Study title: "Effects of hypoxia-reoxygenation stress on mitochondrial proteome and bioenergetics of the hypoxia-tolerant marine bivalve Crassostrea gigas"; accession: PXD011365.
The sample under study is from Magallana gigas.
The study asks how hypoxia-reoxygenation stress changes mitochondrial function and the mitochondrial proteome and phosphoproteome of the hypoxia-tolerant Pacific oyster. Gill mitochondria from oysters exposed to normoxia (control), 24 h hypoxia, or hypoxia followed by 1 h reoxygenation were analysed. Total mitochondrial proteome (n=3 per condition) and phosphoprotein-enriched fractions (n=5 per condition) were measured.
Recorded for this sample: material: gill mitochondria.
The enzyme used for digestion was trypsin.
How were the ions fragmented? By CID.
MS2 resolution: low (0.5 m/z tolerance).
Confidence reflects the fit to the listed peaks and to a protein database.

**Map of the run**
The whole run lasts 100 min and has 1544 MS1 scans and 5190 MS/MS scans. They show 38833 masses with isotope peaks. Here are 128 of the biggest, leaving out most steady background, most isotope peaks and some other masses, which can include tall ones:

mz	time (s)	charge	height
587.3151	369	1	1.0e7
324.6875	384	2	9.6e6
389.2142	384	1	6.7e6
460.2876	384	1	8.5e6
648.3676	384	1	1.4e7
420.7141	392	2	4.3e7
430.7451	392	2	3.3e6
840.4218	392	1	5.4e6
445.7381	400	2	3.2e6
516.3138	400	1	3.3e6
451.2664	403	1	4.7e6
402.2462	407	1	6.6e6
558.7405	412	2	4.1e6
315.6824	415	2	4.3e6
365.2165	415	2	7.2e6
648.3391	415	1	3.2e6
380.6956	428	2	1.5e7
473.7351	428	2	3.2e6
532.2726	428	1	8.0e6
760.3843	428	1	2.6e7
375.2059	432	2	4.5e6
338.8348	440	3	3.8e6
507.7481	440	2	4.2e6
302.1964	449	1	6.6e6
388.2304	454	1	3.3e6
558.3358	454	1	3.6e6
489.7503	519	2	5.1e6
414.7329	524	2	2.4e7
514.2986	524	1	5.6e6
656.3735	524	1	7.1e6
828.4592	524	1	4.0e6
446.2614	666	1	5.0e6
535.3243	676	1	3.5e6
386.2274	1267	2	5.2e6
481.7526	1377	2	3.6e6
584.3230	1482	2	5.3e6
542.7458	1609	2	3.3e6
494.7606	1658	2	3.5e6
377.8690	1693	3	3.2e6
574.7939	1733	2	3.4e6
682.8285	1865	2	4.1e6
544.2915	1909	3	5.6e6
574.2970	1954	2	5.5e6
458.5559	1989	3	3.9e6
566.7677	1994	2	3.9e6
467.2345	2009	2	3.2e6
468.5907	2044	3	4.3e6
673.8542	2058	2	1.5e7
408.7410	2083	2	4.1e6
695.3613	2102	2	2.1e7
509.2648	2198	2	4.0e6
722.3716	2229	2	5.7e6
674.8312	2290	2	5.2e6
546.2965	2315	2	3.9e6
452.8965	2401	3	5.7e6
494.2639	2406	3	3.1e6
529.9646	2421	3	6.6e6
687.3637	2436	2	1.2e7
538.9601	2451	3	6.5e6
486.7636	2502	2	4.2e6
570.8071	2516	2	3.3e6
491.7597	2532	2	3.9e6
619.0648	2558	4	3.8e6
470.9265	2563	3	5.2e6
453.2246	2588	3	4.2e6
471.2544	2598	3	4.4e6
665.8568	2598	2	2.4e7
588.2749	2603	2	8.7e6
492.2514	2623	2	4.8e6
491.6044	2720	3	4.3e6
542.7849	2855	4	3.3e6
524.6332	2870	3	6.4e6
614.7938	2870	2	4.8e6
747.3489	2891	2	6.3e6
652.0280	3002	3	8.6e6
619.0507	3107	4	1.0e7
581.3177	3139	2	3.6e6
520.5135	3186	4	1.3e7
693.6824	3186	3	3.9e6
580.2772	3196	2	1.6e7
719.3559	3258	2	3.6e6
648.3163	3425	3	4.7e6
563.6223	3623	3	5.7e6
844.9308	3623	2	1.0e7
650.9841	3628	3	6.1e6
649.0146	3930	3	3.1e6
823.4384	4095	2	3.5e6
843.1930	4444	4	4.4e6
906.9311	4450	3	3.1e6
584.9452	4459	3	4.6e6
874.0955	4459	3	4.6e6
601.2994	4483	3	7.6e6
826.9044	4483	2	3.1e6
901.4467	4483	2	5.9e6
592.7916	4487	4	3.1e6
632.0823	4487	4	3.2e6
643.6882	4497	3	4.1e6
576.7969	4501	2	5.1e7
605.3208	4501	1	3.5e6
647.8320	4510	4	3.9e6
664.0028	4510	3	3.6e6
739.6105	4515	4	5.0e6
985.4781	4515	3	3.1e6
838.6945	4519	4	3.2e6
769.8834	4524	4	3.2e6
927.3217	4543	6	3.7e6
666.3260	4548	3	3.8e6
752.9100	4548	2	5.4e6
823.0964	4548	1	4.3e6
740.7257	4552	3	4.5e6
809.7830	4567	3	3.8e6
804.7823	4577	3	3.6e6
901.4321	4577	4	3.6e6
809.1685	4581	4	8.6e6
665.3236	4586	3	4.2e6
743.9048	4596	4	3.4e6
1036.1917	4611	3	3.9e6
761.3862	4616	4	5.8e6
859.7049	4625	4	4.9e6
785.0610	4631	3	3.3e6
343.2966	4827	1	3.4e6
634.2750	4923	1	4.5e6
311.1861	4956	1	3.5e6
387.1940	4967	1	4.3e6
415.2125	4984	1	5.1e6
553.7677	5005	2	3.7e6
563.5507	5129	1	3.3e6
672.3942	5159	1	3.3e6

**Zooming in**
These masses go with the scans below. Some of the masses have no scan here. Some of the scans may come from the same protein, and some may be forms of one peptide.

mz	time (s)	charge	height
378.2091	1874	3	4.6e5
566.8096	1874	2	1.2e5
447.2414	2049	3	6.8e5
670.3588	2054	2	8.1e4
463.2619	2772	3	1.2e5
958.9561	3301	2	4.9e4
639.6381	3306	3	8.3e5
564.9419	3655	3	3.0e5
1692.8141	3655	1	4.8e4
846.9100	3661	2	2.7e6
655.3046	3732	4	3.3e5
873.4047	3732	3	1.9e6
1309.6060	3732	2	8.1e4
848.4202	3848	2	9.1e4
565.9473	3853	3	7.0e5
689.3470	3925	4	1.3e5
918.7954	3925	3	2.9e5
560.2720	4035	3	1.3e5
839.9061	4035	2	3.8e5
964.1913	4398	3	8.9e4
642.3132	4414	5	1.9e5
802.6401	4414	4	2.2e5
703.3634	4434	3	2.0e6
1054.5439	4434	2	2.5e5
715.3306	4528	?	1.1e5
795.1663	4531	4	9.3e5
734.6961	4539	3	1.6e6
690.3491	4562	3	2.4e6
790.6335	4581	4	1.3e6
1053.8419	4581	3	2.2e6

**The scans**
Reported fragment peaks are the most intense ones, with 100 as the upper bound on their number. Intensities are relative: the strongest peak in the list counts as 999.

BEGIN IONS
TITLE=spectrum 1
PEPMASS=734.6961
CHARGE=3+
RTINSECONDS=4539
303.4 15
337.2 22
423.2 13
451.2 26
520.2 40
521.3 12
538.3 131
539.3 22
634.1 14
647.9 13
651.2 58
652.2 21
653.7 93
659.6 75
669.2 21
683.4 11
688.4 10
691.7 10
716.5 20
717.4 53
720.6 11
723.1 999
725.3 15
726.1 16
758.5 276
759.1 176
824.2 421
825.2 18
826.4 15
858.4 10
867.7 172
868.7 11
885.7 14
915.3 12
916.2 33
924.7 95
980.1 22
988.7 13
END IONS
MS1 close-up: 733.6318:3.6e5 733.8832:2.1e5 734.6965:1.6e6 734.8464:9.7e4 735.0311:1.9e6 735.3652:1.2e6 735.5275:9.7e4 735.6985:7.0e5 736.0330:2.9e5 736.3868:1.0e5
Interpreted peaks: y13^2 (758.5), y14^2 (824.2), y15^2 (867.7), y16^2 (924.7), y17^3 (659.6), b3-H2O (337.2), b4-H2O (451.2), b5-H2O (538.3), b6-H2O (669.2), y17-H2O^3 or y17-NH3^3 (653.7)
Peptide call: EPQNSMPDVVIWMISGDKR [highly likely]
Protein: C2 domain-containing protein (A0A8W8J0S9, Magallana gigas)

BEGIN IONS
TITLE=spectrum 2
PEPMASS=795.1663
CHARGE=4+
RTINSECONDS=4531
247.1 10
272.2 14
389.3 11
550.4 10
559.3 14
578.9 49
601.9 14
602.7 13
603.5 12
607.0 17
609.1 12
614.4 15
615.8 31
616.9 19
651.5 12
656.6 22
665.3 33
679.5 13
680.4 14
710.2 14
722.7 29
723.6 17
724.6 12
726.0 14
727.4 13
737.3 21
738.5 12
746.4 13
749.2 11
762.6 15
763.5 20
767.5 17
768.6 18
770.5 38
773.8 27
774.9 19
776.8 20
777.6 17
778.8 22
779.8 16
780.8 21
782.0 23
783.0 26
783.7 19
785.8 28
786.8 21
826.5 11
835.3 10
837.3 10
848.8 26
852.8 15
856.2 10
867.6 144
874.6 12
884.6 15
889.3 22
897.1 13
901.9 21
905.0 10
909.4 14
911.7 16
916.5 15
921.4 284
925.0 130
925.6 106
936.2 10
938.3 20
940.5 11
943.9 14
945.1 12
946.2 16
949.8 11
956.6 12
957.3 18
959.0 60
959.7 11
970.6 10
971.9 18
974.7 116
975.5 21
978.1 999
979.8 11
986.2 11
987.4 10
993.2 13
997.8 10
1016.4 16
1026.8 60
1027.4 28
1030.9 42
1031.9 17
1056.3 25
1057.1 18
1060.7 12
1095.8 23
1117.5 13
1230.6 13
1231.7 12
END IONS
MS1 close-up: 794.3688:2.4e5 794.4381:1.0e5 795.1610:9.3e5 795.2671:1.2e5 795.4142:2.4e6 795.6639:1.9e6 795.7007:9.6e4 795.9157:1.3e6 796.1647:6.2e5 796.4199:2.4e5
Interpreted peaks: y13^2 (737.3), y15^2 (867.6), y15^3 (578.9), y16^2 (925.0), y17^2 (974.7), y19^2 (1095.8), y24^3 (921.4), y25^3 (959.0), y26^3 (978.1), b11^2 (615.8), b12^2 (665.3)
Peptide call: VFGIGEEQKELVDPYFVFSFAGKEVQSK [highly likely]
Protein: C2 domain-containing protein (A0A8W8J0S9, Magallana gigas)

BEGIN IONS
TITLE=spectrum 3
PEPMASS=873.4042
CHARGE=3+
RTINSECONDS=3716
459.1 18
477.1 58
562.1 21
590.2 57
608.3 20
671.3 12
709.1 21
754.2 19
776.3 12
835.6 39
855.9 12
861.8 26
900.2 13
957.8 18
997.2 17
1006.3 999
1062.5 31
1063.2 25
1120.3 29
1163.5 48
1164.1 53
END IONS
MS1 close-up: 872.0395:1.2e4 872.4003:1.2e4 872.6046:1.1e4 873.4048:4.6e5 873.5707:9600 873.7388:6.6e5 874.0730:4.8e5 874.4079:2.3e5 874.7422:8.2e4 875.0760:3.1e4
Interpreted peaks: y15^2 (835.6), y18^2 (1006.3), y19^2 (1062.5), y19^3 (709.1), y20^2 (1120.3), b5 (608.3), b4-H2O (477.1), b5-H2O (590.2)
Peptide call: EYSDLPDEYDDLNLGKGEGVAYR [highly likely]
Protein: C2 domain-containing protein (A0A8W8J0S9, Magallana gigas)

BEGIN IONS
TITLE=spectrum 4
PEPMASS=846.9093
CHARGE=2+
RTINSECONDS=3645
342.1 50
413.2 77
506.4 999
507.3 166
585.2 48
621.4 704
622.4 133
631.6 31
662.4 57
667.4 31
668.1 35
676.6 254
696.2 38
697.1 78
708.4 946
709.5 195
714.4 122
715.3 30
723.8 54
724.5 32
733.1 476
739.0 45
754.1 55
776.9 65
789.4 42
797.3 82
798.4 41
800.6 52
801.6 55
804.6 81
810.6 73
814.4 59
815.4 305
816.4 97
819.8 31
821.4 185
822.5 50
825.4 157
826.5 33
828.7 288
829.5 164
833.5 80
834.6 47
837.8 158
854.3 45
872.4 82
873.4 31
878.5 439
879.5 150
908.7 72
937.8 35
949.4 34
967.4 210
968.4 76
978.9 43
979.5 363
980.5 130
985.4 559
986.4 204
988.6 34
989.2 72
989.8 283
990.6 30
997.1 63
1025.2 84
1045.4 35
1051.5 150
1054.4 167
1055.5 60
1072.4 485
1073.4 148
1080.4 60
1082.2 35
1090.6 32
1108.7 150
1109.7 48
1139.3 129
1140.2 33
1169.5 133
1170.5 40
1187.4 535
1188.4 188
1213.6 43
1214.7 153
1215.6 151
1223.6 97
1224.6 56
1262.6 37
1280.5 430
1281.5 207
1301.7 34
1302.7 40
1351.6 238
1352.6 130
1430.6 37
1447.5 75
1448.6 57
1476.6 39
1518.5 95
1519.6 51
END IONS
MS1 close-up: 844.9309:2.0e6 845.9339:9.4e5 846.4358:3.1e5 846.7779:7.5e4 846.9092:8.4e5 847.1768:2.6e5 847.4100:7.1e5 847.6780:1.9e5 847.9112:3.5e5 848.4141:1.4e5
Interpreted peaks: y4 (506.4), y5 (621.4), y6 (708.4), y7 (821.4), y8 (878.5), y9 (979.5), y10 (1108.7), y11 (1223.6), y12 (1280.5), y13 (1351.6), y13^2 (676.6), y14^2 (733.1), y15^2 (789.4), b3 (342.1), b4 (413.2), b6 (585.2), b7 (714.4), b8 (815.4), b9 (872.4), b10 (985.4), b11 (1072.4), b12 (1187.4), b15 (1518.5), y10-H2O (1090.6), y12-H2O (1262.6), b7-H2O (696.2), b8-H2O (797.3), b9-H2O (854.3), b10-H2O (967.4), b11-H2O (1054.4), b12-H2O (1169.5), precursor-H2O^2 (837.8), y4 13C (507.3), y5 13C (622.4), y6 13C (709.5), b7 13C (715.3), b8-H2O 13C (798.4), b8 13C (816.4), y7 13C (822.5), b9 13C (873.4), y8 13C (879.5), b10-H2O 13C (968.4), y9 13C (980.5), b10 13C (986.4), b11-H2O 13C (1055.5), b11 13C (1073.4), y10 13C (1109.7), b12-H2O 13C (1170.5), b12 13C (1188.4), y11 13C (1224.6), y12 13C (1281.5), y13 13C (1352.6), b15 13C (1519.6)
Peptide call: DLLAGDETGLSDPYAR [almost certain]
Protein: C2 domain-containing protein (A0A8W8J0S9, Magallana gigas)

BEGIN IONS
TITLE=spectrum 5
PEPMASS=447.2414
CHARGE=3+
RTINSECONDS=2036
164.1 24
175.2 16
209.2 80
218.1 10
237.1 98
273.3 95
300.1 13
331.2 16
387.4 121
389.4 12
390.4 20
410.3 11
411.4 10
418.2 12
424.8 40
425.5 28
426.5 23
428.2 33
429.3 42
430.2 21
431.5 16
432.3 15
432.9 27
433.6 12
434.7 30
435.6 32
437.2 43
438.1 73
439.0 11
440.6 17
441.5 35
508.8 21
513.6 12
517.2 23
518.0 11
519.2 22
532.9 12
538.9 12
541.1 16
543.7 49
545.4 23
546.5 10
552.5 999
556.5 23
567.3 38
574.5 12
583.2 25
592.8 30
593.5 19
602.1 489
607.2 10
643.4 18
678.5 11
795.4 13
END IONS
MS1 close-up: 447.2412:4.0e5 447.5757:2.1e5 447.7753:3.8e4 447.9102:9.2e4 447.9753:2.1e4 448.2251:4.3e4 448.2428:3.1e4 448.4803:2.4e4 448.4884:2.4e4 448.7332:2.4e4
Interpreted peaks: y4 (545.4), y4^2 (273.3), y6^2 (387.4), y8^2 (508.8), y9^2 (552.5), y10^2 (602.1), b2 (237.1), b4 (438.1), b5 (567.3), a2 (209.2), precursor-H2O^3 (441.5), b4 13C (439.0), y4 13C (546.5)
Peptide call: HVSNELDRLTR [almost certain]
Protein: C2 domain-containing protein (A0A8W8J0S9, Magallana gigas)

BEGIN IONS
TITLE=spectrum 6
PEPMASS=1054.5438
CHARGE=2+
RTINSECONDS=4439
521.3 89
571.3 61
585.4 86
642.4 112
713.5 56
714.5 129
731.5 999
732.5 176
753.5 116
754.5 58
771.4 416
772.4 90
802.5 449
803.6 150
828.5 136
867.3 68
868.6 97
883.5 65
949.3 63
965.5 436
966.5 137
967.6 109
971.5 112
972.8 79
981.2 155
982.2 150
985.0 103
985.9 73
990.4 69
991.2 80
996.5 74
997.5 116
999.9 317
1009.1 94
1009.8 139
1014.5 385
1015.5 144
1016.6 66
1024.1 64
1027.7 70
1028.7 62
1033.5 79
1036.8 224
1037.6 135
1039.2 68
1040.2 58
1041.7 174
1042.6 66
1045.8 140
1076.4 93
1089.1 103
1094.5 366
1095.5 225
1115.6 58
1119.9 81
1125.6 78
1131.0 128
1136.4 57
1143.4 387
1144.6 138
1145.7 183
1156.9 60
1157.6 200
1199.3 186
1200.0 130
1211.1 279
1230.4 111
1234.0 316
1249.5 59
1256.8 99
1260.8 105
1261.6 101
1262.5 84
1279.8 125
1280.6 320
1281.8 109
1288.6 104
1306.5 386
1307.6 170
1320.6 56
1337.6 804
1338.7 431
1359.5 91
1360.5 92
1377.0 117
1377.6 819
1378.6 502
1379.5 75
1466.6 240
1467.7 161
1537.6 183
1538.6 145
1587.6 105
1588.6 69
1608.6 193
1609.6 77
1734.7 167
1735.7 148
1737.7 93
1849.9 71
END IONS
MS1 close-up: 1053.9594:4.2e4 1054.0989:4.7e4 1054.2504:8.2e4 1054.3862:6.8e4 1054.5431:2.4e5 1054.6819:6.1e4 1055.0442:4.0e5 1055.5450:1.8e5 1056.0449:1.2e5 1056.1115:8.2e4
Interpreted peaks: y4 (521.3), y6 (731.5), y7 (802.5), y8 (965.5), y9 (1094.5), y10 (1280.6), y11 (1337.6), y12 (1466.6), y13 (1537.6), y14 (1608.6), y15 (1737.7), y17^2 (990.4), b5 (571.3), b6 (642.4), b7 (771.4), b8 (828.5), b9 (1014.5), b10 (1143.4), b11 (1306.5), b12 (1377.6), b14 (1587.6), b15 (1734.7), y6-H2O (713.5), y11-NH3 (1320.6), y16-NH3 (1849.9), b9-H2O (996.5), b9-NH3 (997.5), b10-H2O (1125.6), b11-H2O (1288.6), b12-H2O (1359.5), b12-NH3 (1360.5), y6 13C (732.5), b7 13C (772.4), y7 13C (803.6), y8 13C (966.5), b9 13C (1015.5), y9 13C (1095.5), b10 13C (1144.6), y10 13C (1281.8), b11 13C (1307.6), y11 13C (1338.7), b12 13C (1378.6), y12 13C (1467.7), y13 13C (1538.6), b14 13C (1588.6), y14 13C (1609.6), b15 13C (1735.7)
Peptide call: KIEEAAEGWEYAPLFNLK [almost certain]
Protein: C2 domain-containing protein (A0A8W8J0S9, Magallana gigas)

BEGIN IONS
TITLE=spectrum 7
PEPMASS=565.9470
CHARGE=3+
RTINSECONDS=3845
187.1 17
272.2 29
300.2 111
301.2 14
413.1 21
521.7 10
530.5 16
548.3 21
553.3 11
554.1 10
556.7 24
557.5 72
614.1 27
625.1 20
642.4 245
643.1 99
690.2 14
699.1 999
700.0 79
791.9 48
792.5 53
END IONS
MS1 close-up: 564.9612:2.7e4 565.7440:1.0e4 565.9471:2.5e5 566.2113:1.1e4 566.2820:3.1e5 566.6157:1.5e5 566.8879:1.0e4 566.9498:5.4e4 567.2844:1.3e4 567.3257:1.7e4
Interpreted peaks: y9^2 (557.5), y10^2 (614.1), y11^2 (642.4), y12^2 (699.1), y13^2 (791.9), b2 (300.2), b3 (413.1), y9-H2O^2 (548.3), a2 (272.2)
Peptide call: IWLGLANEDDAWHR [highly likely]
Protein: C2 domain-containing protein (A0A8W8J0S9, Magallana gigas)

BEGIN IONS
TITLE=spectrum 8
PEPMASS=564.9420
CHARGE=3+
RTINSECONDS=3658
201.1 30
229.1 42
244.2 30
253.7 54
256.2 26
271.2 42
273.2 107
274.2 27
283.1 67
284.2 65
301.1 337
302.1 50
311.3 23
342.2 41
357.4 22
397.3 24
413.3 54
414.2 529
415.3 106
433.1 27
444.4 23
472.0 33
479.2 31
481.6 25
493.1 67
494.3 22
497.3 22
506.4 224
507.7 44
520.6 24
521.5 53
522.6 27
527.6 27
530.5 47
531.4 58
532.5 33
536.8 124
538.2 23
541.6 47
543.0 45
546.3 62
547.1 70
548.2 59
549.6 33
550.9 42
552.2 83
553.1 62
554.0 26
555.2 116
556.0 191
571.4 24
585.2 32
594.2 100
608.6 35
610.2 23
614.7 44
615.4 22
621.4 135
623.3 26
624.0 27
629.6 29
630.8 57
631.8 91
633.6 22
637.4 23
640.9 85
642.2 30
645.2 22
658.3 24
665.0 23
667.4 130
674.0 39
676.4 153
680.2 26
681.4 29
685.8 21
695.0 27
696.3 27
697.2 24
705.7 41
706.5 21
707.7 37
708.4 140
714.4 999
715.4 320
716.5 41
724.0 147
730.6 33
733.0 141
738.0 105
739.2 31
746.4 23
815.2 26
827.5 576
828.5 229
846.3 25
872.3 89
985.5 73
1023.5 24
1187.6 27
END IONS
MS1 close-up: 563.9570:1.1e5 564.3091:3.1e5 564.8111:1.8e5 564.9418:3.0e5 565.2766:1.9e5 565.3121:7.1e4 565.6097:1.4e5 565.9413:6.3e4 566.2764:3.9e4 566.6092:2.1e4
Same neutral mass as scan 4, at another charge and at about the same time. Shared peaks include that scan's b9, b10, b12, y4, y5, y6, y13^2 and y14^2.
Interpreted peaks: y4 (506.4), y5 (621.4), y6 (708.4), y10^2 (555.2), y12^2 (640.9), y13^2 (676.4), y14^2 (733.0), b2 (229.1), b3 (342.2), b4 (413.3), b7 (714.4), b9 (872.3), b10 (985.5), b11^2 (536.8), b12 (1187.6), b12^2 (594.2), y12-H2O^2 (631.8), y13-H2O^2 (667.4), y14-H2O^2 (724.0), b7 13C (715.4)
Peptide call: DLLAGDETGLSDPYAR [almost certain]
Protein: C2 domain-containing protein (A0A8W8J0S9, Magallana gigas)

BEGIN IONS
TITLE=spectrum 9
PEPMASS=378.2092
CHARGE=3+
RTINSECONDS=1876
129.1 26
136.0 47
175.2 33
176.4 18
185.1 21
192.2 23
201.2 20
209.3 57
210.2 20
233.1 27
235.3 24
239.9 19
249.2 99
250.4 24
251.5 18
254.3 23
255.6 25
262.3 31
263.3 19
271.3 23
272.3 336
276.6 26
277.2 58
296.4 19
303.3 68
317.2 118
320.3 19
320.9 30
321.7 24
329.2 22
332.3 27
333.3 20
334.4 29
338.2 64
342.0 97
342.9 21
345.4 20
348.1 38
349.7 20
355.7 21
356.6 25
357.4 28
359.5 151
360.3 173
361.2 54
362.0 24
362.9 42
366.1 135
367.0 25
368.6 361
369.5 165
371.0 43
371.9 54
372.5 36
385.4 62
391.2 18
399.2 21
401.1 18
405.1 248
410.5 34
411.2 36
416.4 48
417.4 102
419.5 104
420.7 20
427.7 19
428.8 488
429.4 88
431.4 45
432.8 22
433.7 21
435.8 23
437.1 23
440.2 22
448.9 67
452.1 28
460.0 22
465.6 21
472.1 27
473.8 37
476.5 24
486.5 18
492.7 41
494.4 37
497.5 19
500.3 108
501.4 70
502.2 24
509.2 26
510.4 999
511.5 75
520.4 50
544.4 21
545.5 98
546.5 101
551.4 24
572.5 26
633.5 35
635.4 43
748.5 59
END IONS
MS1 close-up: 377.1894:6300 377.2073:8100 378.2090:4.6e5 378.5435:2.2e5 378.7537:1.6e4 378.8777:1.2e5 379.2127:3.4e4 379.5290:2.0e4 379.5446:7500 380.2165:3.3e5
Interpreted peaks: y1 (175.2), y2 (272.3), y3 (385.4), y4 (500.3), y7^2 (428.8), y8^2 (510.4), b2 (277.2), b5 (633.5), b5^2 (317.2), b6 (748.5), y6-H2O^2 (342.0), a2 (249.2), b6-H2O^2 or b6-NH3^2 (366.1)
Peptide call: LYRAEDIPR [almost certain]
Protein: C2 domain-containing protein (A0A8W8J0S9, Magallana gigas)

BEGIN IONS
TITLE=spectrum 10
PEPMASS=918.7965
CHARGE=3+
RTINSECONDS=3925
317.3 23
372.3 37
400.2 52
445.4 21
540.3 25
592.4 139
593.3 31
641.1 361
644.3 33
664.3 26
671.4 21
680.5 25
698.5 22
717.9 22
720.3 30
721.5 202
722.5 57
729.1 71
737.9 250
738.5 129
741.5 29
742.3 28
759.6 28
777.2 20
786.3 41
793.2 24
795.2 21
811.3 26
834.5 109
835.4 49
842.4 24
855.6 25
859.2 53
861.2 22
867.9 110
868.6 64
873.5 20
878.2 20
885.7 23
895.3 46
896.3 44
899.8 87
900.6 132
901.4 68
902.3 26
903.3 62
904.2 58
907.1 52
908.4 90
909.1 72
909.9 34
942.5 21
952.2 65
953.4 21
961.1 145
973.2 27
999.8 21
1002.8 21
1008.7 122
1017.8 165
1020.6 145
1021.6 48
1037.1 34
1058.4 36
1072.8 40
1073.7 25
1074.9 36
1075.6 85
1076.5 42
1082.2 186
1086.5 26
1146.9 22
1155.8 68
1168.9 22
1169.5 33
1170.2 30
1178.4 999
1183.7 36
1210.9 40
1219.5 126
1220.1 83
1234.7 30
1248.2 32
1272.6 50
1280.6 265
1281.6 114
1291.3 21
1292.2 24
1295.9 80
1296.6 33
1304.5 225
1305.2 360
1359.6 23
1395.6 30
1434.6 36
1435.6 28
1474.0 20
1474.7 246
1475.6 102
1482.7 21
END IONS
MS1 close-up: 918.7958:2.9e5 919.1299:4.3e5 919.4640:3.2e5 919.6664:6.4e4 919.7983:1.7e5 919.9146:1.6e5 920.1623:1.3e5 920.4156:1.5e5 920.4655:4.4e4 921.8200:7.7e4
Interpreted peaks: y3 (317.3), y4 (445.4), y5 (592.4), y6 (721.5), y7 (834.5), y9 (1020.6), y10 (1183.7), y11 (1280.6), y11^2 (641.1), y12^2 (698.5), y13 (1482.7), y18^2 (1037.1), y21^2 (1178.4), y22^2 (1234.7), b4 (400.2), b8 (811.3), b10 (1086.5), b12 (1272.6), b14 (1474.7), b14^2 (737.9), b16^2 (867.9), b18^2 (961.1), b19^2 (1017.8), b20^2 (1082.2), b22^2 (1219.5), b23^2 (1248.2), b24^2 (1304.5), b19-H2O^2 (1008.7), y16^2 or b17-H2O^2 (908.4), y6 13C (722.5), y7 13C (835.4), y9 13C (1021.6), y11 13C (1281.6), b14 13C (1475.6)
Peptide call: ATNLPNAEKFGESDPYVSIEFQGIK [almost certain]
Protein: C2 domain-containing protein (A0A8W8J0S9, Magallana gigas)

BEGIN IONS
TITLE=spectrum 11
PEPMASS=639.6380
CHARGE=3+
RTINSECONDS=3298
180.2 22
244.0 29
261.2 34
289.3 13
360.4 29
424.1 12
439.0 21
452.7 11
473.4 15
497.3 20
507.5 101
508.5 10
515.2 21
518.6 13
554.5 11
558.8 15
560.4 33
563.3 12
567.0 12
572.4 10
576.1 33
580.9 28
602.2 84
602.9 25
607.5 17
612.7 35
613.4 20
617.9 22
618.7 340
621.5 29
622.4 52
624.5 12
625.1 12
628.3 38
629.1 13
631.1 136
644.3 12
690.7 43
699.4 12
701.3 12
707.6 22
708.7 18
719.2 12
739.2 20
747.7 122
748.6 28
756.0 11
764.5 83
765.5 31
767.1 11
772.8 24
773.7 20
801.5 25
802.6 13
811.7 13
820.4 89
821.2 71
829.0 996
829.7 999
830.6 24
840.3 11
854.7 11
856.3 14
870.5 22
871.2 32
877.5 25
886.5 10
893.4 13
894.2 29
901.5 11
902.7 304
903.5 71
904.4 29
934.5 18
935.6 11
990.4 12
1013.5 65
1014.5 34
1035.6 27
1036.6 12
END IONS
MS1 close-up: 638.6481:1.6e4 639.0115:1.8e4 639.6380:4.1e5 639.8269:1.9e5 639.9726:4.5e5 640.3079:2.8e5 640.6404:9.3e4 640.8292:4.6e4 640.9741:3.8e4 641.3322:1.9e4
Interpreted peaks: y6 (801.5), y8 (1013.5), y8^2 (507.5), y12^2 (747.7), y13^2 (829.0), y14^2 (902.7), y14^3 (602.2), b2 (261.2), b12^2 (772.8), b13^2 (829.7), y6 13C (802.6), y8 13C (1014.5)
Peptide call: IM[Oxidation]YNNDHPDWNQILK [almost certain]
Protein: C2 domain-containing protein (A0A8W8J0S9, Magallana gigas)

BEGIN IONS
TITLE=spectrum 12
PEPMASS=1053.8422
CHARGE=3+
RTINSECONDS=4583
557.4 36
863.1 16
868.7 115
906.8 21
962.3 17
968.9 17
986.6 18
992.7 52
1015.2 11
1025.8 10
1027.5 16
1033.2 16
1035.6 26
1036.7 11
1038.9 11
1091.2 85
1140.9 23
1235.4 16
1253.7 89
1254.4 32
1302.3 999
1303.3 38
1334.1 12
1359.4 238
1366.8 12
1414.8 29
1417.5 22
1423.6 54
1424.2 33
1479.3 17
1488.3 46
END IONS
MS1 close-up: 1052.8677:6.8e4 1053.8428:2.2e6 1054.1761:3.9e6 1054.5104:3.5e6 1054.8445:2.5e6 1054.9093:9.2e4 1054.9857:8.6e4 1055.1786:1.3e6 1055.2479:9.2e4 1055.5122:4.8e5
Interpreted peaks: y18^2 (1091.2), y21^2 (1253.7), y22^2 (1302.3), y22^3 (868.7), y23^2 (1359.4), y23^3 (906.8), y24^2 (1423.6), y25^2 (1488.3), y25^3 (992.7), b5 (557.4)
Peptide call: AIEENPPEVMIELFDYDKFGSNEFLGR [highly likely]
Protein: C2 domain-containing protein (A0A8W8J0S9, Magallana gigas)

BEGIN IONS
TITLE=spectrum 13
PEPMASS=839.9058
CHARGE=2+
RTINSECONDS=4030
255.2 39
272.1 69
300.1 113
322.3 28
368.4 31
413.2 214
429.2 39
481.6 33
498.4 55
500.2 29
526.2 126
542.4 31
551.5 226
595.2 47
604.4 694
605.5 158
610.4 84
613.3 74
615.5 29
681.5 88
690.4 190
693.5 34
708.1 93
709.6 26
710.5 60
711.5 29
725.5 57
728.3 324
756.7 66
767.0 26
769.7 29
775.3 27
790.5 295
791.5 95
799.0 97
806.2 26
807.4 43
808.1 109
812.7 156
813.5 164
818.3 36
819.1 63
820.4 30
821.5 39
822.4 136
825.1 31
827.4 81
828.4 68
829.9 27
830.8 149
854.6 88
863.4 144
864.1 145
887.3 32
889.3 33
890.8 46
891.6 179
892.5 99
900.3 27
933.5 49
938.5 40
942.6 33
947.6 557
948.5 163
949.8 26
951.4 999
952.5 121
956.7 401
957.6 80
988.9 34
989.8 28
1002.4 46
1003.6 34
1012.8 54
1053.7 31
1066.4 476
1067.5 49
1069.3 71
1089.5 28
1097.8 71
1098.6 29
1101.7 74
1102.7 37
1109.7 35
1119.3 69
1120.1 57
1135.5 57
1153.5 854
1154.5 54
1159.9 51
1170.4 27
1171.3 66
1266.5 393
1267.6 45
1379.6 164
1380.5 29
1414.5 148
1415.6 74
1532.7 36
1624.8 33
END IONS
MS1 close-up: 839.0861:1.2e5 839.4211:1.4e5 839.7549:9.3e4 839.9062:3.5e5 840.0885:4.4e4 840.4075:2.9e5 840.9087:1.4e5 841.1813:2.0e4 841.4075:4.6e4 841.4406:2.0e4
Interpreted peaks: y9 (951.4), y10 (1066.4), y11 (1153.5), y12 (1266.5), y13 (1379.6), y13^2 (690.4), b2 (300.1), b3 (413.2), b4 (526.2), b5 (613.3), b6 (728.3), b9 (1069.3), b10 (1170.4), b14 (1532.7), y13-H2O^2 (681.5), b5-H2O (595.2), b7-H2O (807.4), a2 (272.1), precursor-H2O^2 (830.8), y9 13C (952.5), y10 13C (1067.5), y11 13C (1154.5), y12 13C (1267.6), y13 13C (1380.5)
Peptide call: WLLLSDPEDTM[Oxidation]SGAK [almost certain]
Protein: C2 domain-containing protein (A0A8W8J0S9, Magallana gigas)

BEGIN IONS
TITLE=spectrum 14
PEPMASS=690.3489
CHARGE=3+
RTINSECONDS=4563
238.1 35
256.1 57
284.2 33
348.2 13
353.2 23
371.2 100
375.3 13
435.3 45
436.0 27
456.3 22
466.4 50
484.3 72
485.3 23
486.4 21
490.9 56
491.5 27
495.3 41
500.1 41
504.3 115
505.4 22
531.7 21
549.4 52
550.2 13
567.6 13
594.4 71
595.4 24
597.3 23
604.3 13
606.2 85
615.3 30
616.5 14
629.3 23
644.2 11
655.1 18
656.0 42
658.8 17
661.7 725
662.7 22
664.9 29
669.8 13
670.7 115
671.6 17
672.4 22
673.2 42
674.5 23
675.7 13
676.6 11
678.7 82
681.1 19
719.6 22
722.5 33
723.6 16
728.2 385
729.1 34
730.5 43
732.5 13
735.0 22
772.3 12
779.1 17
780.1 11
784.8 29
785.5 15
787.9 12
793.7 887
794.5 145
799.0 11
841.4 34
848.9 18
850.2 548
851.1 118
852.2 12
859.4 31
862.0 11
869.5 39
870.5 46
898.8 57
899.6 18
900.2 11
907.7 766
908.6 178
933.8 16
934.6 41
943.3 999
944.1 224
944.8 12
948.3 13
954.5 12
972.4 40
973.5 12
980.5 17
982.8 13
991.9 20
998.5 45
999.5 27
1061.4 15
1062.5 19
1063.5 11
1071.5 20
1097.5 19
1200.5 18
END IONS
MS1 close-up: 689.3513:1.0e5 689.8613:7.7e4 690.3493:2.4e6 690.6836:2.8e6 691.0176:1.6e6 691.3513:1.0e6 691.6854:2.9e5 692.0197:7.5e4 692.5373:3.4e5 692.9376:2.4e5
Interpreted peaks: y4 (495.3), y5 (594.4), y6 (722.5), y7 (869.5), y7^2 (435.3), y8 (998.5), y9^2 (549.4), y10^2 (606.2), y11^2 (670.7), y12^2 (728.2), y13^2 (793.7), y14^2 (850.2), y15^2 (907.7), y16^2 (943.3), y17^3 (661.7), b3 (256.1), b4 (371.2), b5 (484.3), b6 (615.3), b8 (859.4), b9 (972.4), b12^2 (674.5), b3-H2O (238.1), b4-H2O (353.2), b5 13C (485.3), y5 13C (595.4), b6 13C (616.5), y6 13C (723.6), b9 13C (973.5), y8 13C (999.5)
Peptide call: SPADLMDELVEFKVFNSK [almost certain]
Protein: C2 domain-containing protein (A0A8W8J0S9, Magallana gigas)

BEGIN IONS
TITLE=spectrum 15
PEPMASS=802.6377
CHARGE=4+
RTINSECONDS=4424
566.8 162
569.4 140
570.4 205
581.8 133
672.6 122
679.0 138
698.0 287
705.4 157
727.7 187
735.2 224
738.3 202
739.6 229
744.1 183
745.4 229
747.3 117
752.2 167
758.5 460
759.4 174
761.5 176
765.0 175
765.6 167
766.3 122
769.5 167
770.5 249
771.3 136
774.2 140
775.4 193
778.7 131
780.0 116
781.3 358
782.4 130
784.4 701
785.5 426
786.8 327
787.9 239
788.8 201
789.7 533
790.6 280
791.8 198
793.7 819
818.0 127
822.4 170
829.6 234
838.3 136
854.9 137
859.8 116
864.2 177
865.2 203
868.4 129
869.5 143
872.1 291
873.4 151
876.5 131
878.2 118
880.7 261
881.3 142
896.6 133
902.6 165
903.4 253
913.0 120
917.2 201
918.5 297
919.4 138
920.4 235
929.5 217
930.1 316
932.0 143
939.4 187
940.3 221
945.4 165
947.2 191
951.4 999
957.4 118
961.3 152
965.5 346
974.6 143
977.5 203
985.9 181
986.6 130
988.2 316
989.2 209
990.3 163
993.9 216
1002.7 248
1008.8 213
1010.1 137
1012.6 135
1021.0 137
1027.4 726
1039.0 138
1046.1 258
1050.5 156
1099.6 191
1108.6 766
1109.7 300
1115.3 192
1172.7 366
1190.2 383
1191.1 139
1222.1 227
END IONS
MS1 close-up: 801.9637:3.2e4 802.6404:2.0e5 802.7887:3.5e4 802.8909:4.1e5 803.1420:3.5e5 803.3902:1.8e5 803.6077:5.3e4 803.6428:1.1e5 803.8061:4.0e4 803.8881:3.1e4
Interpreted peaks: y5 (570.4), y7 (758.5), y14^2 (872.1), y15^2 (929.5), y17^2 (1050.5), y18^2 (1115.3), y19^2 (1172.7), y20^2 (1222.1), y24^3 (951.4), b5 (569.4), b19^2 (1190.2), b17^2 or y26^3 (1027.4), b10 or b18^2 (1108.6), y7 13C (759.4)
Peptide call: KVEPDPVVDEEIDWWSKYYASTGQTHK [almost certain]
Protein: a variant or close relative of C2 domain-containing protein (A0A8W8J0S9, Magallana gigas)

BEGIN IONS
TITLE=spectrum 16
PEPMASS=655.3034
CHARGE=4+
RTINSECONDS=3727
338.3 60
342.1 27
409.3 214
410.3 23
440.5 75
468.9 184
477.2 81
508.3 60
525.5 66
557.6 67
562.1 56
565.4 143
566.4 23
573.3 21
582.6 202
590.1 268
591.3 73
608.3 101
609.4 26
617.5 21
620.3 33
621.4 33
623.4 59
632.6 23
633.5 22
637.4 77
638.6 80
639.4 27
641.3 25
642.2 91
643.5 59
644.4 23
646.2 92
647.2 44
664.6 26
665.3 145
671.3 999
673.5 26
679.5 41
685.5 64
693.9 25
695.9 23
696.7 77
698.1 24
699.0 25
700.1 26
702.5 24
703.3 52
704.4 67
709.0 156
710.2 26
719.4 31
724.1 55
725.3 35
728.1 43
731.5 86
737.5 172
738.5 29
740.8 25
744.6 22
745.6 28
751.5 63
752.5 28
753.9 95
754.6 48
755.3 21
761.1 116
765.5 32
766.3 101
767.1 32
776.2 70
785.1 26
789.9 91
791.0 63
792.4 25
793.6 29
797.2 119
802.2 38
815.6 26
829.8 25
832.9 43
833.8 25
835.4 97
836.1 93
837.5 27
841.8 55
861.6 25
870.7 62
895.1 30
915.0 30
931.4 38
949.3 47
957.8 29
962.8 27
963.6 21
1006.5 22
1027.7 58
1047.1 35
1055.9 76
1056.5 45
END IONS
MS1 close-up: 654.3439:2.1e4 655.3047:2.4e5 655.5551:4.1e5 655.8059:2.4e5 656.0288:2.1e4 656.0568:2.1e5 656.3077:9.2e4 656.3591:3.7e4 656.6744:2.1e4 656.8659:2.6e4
Same neutral mass as scan 3, at another charge and at about the same time. Recurring here: scan 3's b5, y15^2 and y19^3.
Interpreted peaks: y2 (338.3), y3 (409.3), y4 (508.3), y5 (565.4), y9^2 (468.9), y11^2 (582.6), y14^2 (753.9), y15^2 (835.4), y18^3 (671.3), y19^3 (709.0), b5 (608.3), b4-H2O (477.2), y3 13C (410.3), y5 13C (566.4), b5 13C (609.4)
Peptide call: EYSDLPDEYDDLNLGKGEGVAYR [almost certain]
Protein: C2 domain-containing protein (A0A8W8J0S9, Magallana gigas)

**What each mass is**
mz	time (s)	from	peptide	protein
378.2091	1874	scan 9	LYRAEDIPR	C2 domain-containing protein (A0A8W8J0S9)
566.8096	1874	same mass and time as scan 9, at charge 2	LYRAEDIPR	C2 domain-containing protein (A0A8W8J0S9)
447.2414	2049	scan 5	HVSNELDRLTR	C2 domain-containing protein (A0A8W8J0S9)
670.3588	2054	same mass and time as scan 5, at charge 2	HVSNELDRLTR	C2 domain-containing protein (A0A8W8J0S9)
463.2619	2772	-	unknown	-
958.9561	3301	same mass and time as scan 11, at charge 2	IM[Oxidation]YNNDHPDWNQILK	C2 domain-containing protein (A0A8W8J0S9)
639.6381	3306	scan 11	IM[Oxidation]YNNDHPDWNQILK	C2 domain-containing protein (A0A8W8J0S9)
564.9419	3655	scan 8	DLLAGDETGLSDPYAR	C2 domain-containing protein (A0A8W8J0S9)
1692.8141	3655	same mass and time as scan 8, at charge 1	DLLAGDETGLSDPYAR	C2 domain-containing protein (A0A8W8J0S9)
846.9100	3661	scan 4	DLLAGDETGLSDPYAR	C2 domain-containing protein (A0A8W8J0S9)
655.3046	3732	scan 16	EYSDLPDEYDDLNLGKGEGVAYR	C2 domain-containing protein (A0A8W8J0S9)
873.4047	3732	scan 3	EYSDLPDEYDDLNLGKGEGVAYR	C2 domain-containing protein (A0A8W8J0S9)
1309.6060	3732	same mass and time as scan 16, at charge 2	EYSDLPDEYDDLNLGKGEGVAYR	C2 domain-containing protein (A0A8W8J0S9)
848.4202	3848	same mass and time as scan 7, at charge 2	IWLGLANEDDAWHR	C2 domain-containing protein (A0A8W8J0S9)
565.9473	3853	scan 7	IWLGLANEDDAWHR	C2 domain-containing protein (A0A8W8J0S9)
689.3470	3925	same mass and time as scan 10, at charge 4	ATNLPNAEKFGESDPYVSIEFQGIK	C2 domain-containing protein (A0A8W8J0S9)
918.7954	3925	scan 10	ATNLPNAEKFGESDPYVSIEFQGIK	C2 domain-containing protein (A0A8W8J0S9)
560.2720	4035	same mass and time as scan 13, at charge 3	WLLLSDPEDTM[Oxidation]SGAK	C2 domain-containing protein (A0A8W8J0S9)
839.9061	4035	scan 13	WLLLSDPEDTM[Oxidation]SGAK	C2 domain-containing protein (A0A8W8J0S9)
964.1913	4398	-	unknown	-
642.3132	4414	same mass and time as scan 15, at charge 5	KVEPDPVVDEEIDWWSKYYASTGQTHK	a variant or close relative of C2 domain-containing protein (A0A8W8J0S9)
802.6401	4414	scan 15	KVEPDPVVDEEIDWWSKYYASTGQTHK	a variant or close relative of C2 domain-containing protein (A0A8W8J0S9)
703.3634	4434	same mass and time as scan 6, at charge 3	KIEEAAEGWEYAPLFNLK	C2 domain-containing protein (A0A8W8J0S9)
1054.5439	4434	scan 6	KIEEAAEGWEYAPLFNLK	C2 domain-containing protein (A0A8W8J0S9)
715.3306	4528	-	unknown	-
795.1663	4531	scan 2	VFGIGEEQKELVDPYFVFSFAGKEVQSK	C2 domain-containing protein (A0A8W8J0S9)
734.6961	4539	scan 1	EPQNSMPDVVIWMISGDKR	C2 domain-containing protein (A0A8W8J0S9)
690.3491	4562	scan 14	SPADLMDELVEFKVFNSK	C2 domain-containing protein (A0A8W8J0S9)
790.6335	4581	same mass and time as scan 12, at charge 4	AIEENPPEVMIELFDYDKFGSNEFLGR	C2 domain-containing protein (A0A8W8J0S9)
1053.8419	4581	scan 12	AIEENPPEVMIELFDYDKFGSNEFLGR	C2 domain-containing protein (A0A8W8J0S9)

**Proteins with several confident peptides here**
- Scans 1, 2, 3, 4, 5, 6, 7, 8, 9, 10, 11, 12, 13, 14, 15 and 16: 14 peptides of C2 domain-containing protein (A0A8W8J0S9, Magallana gigas) or of its close relatives.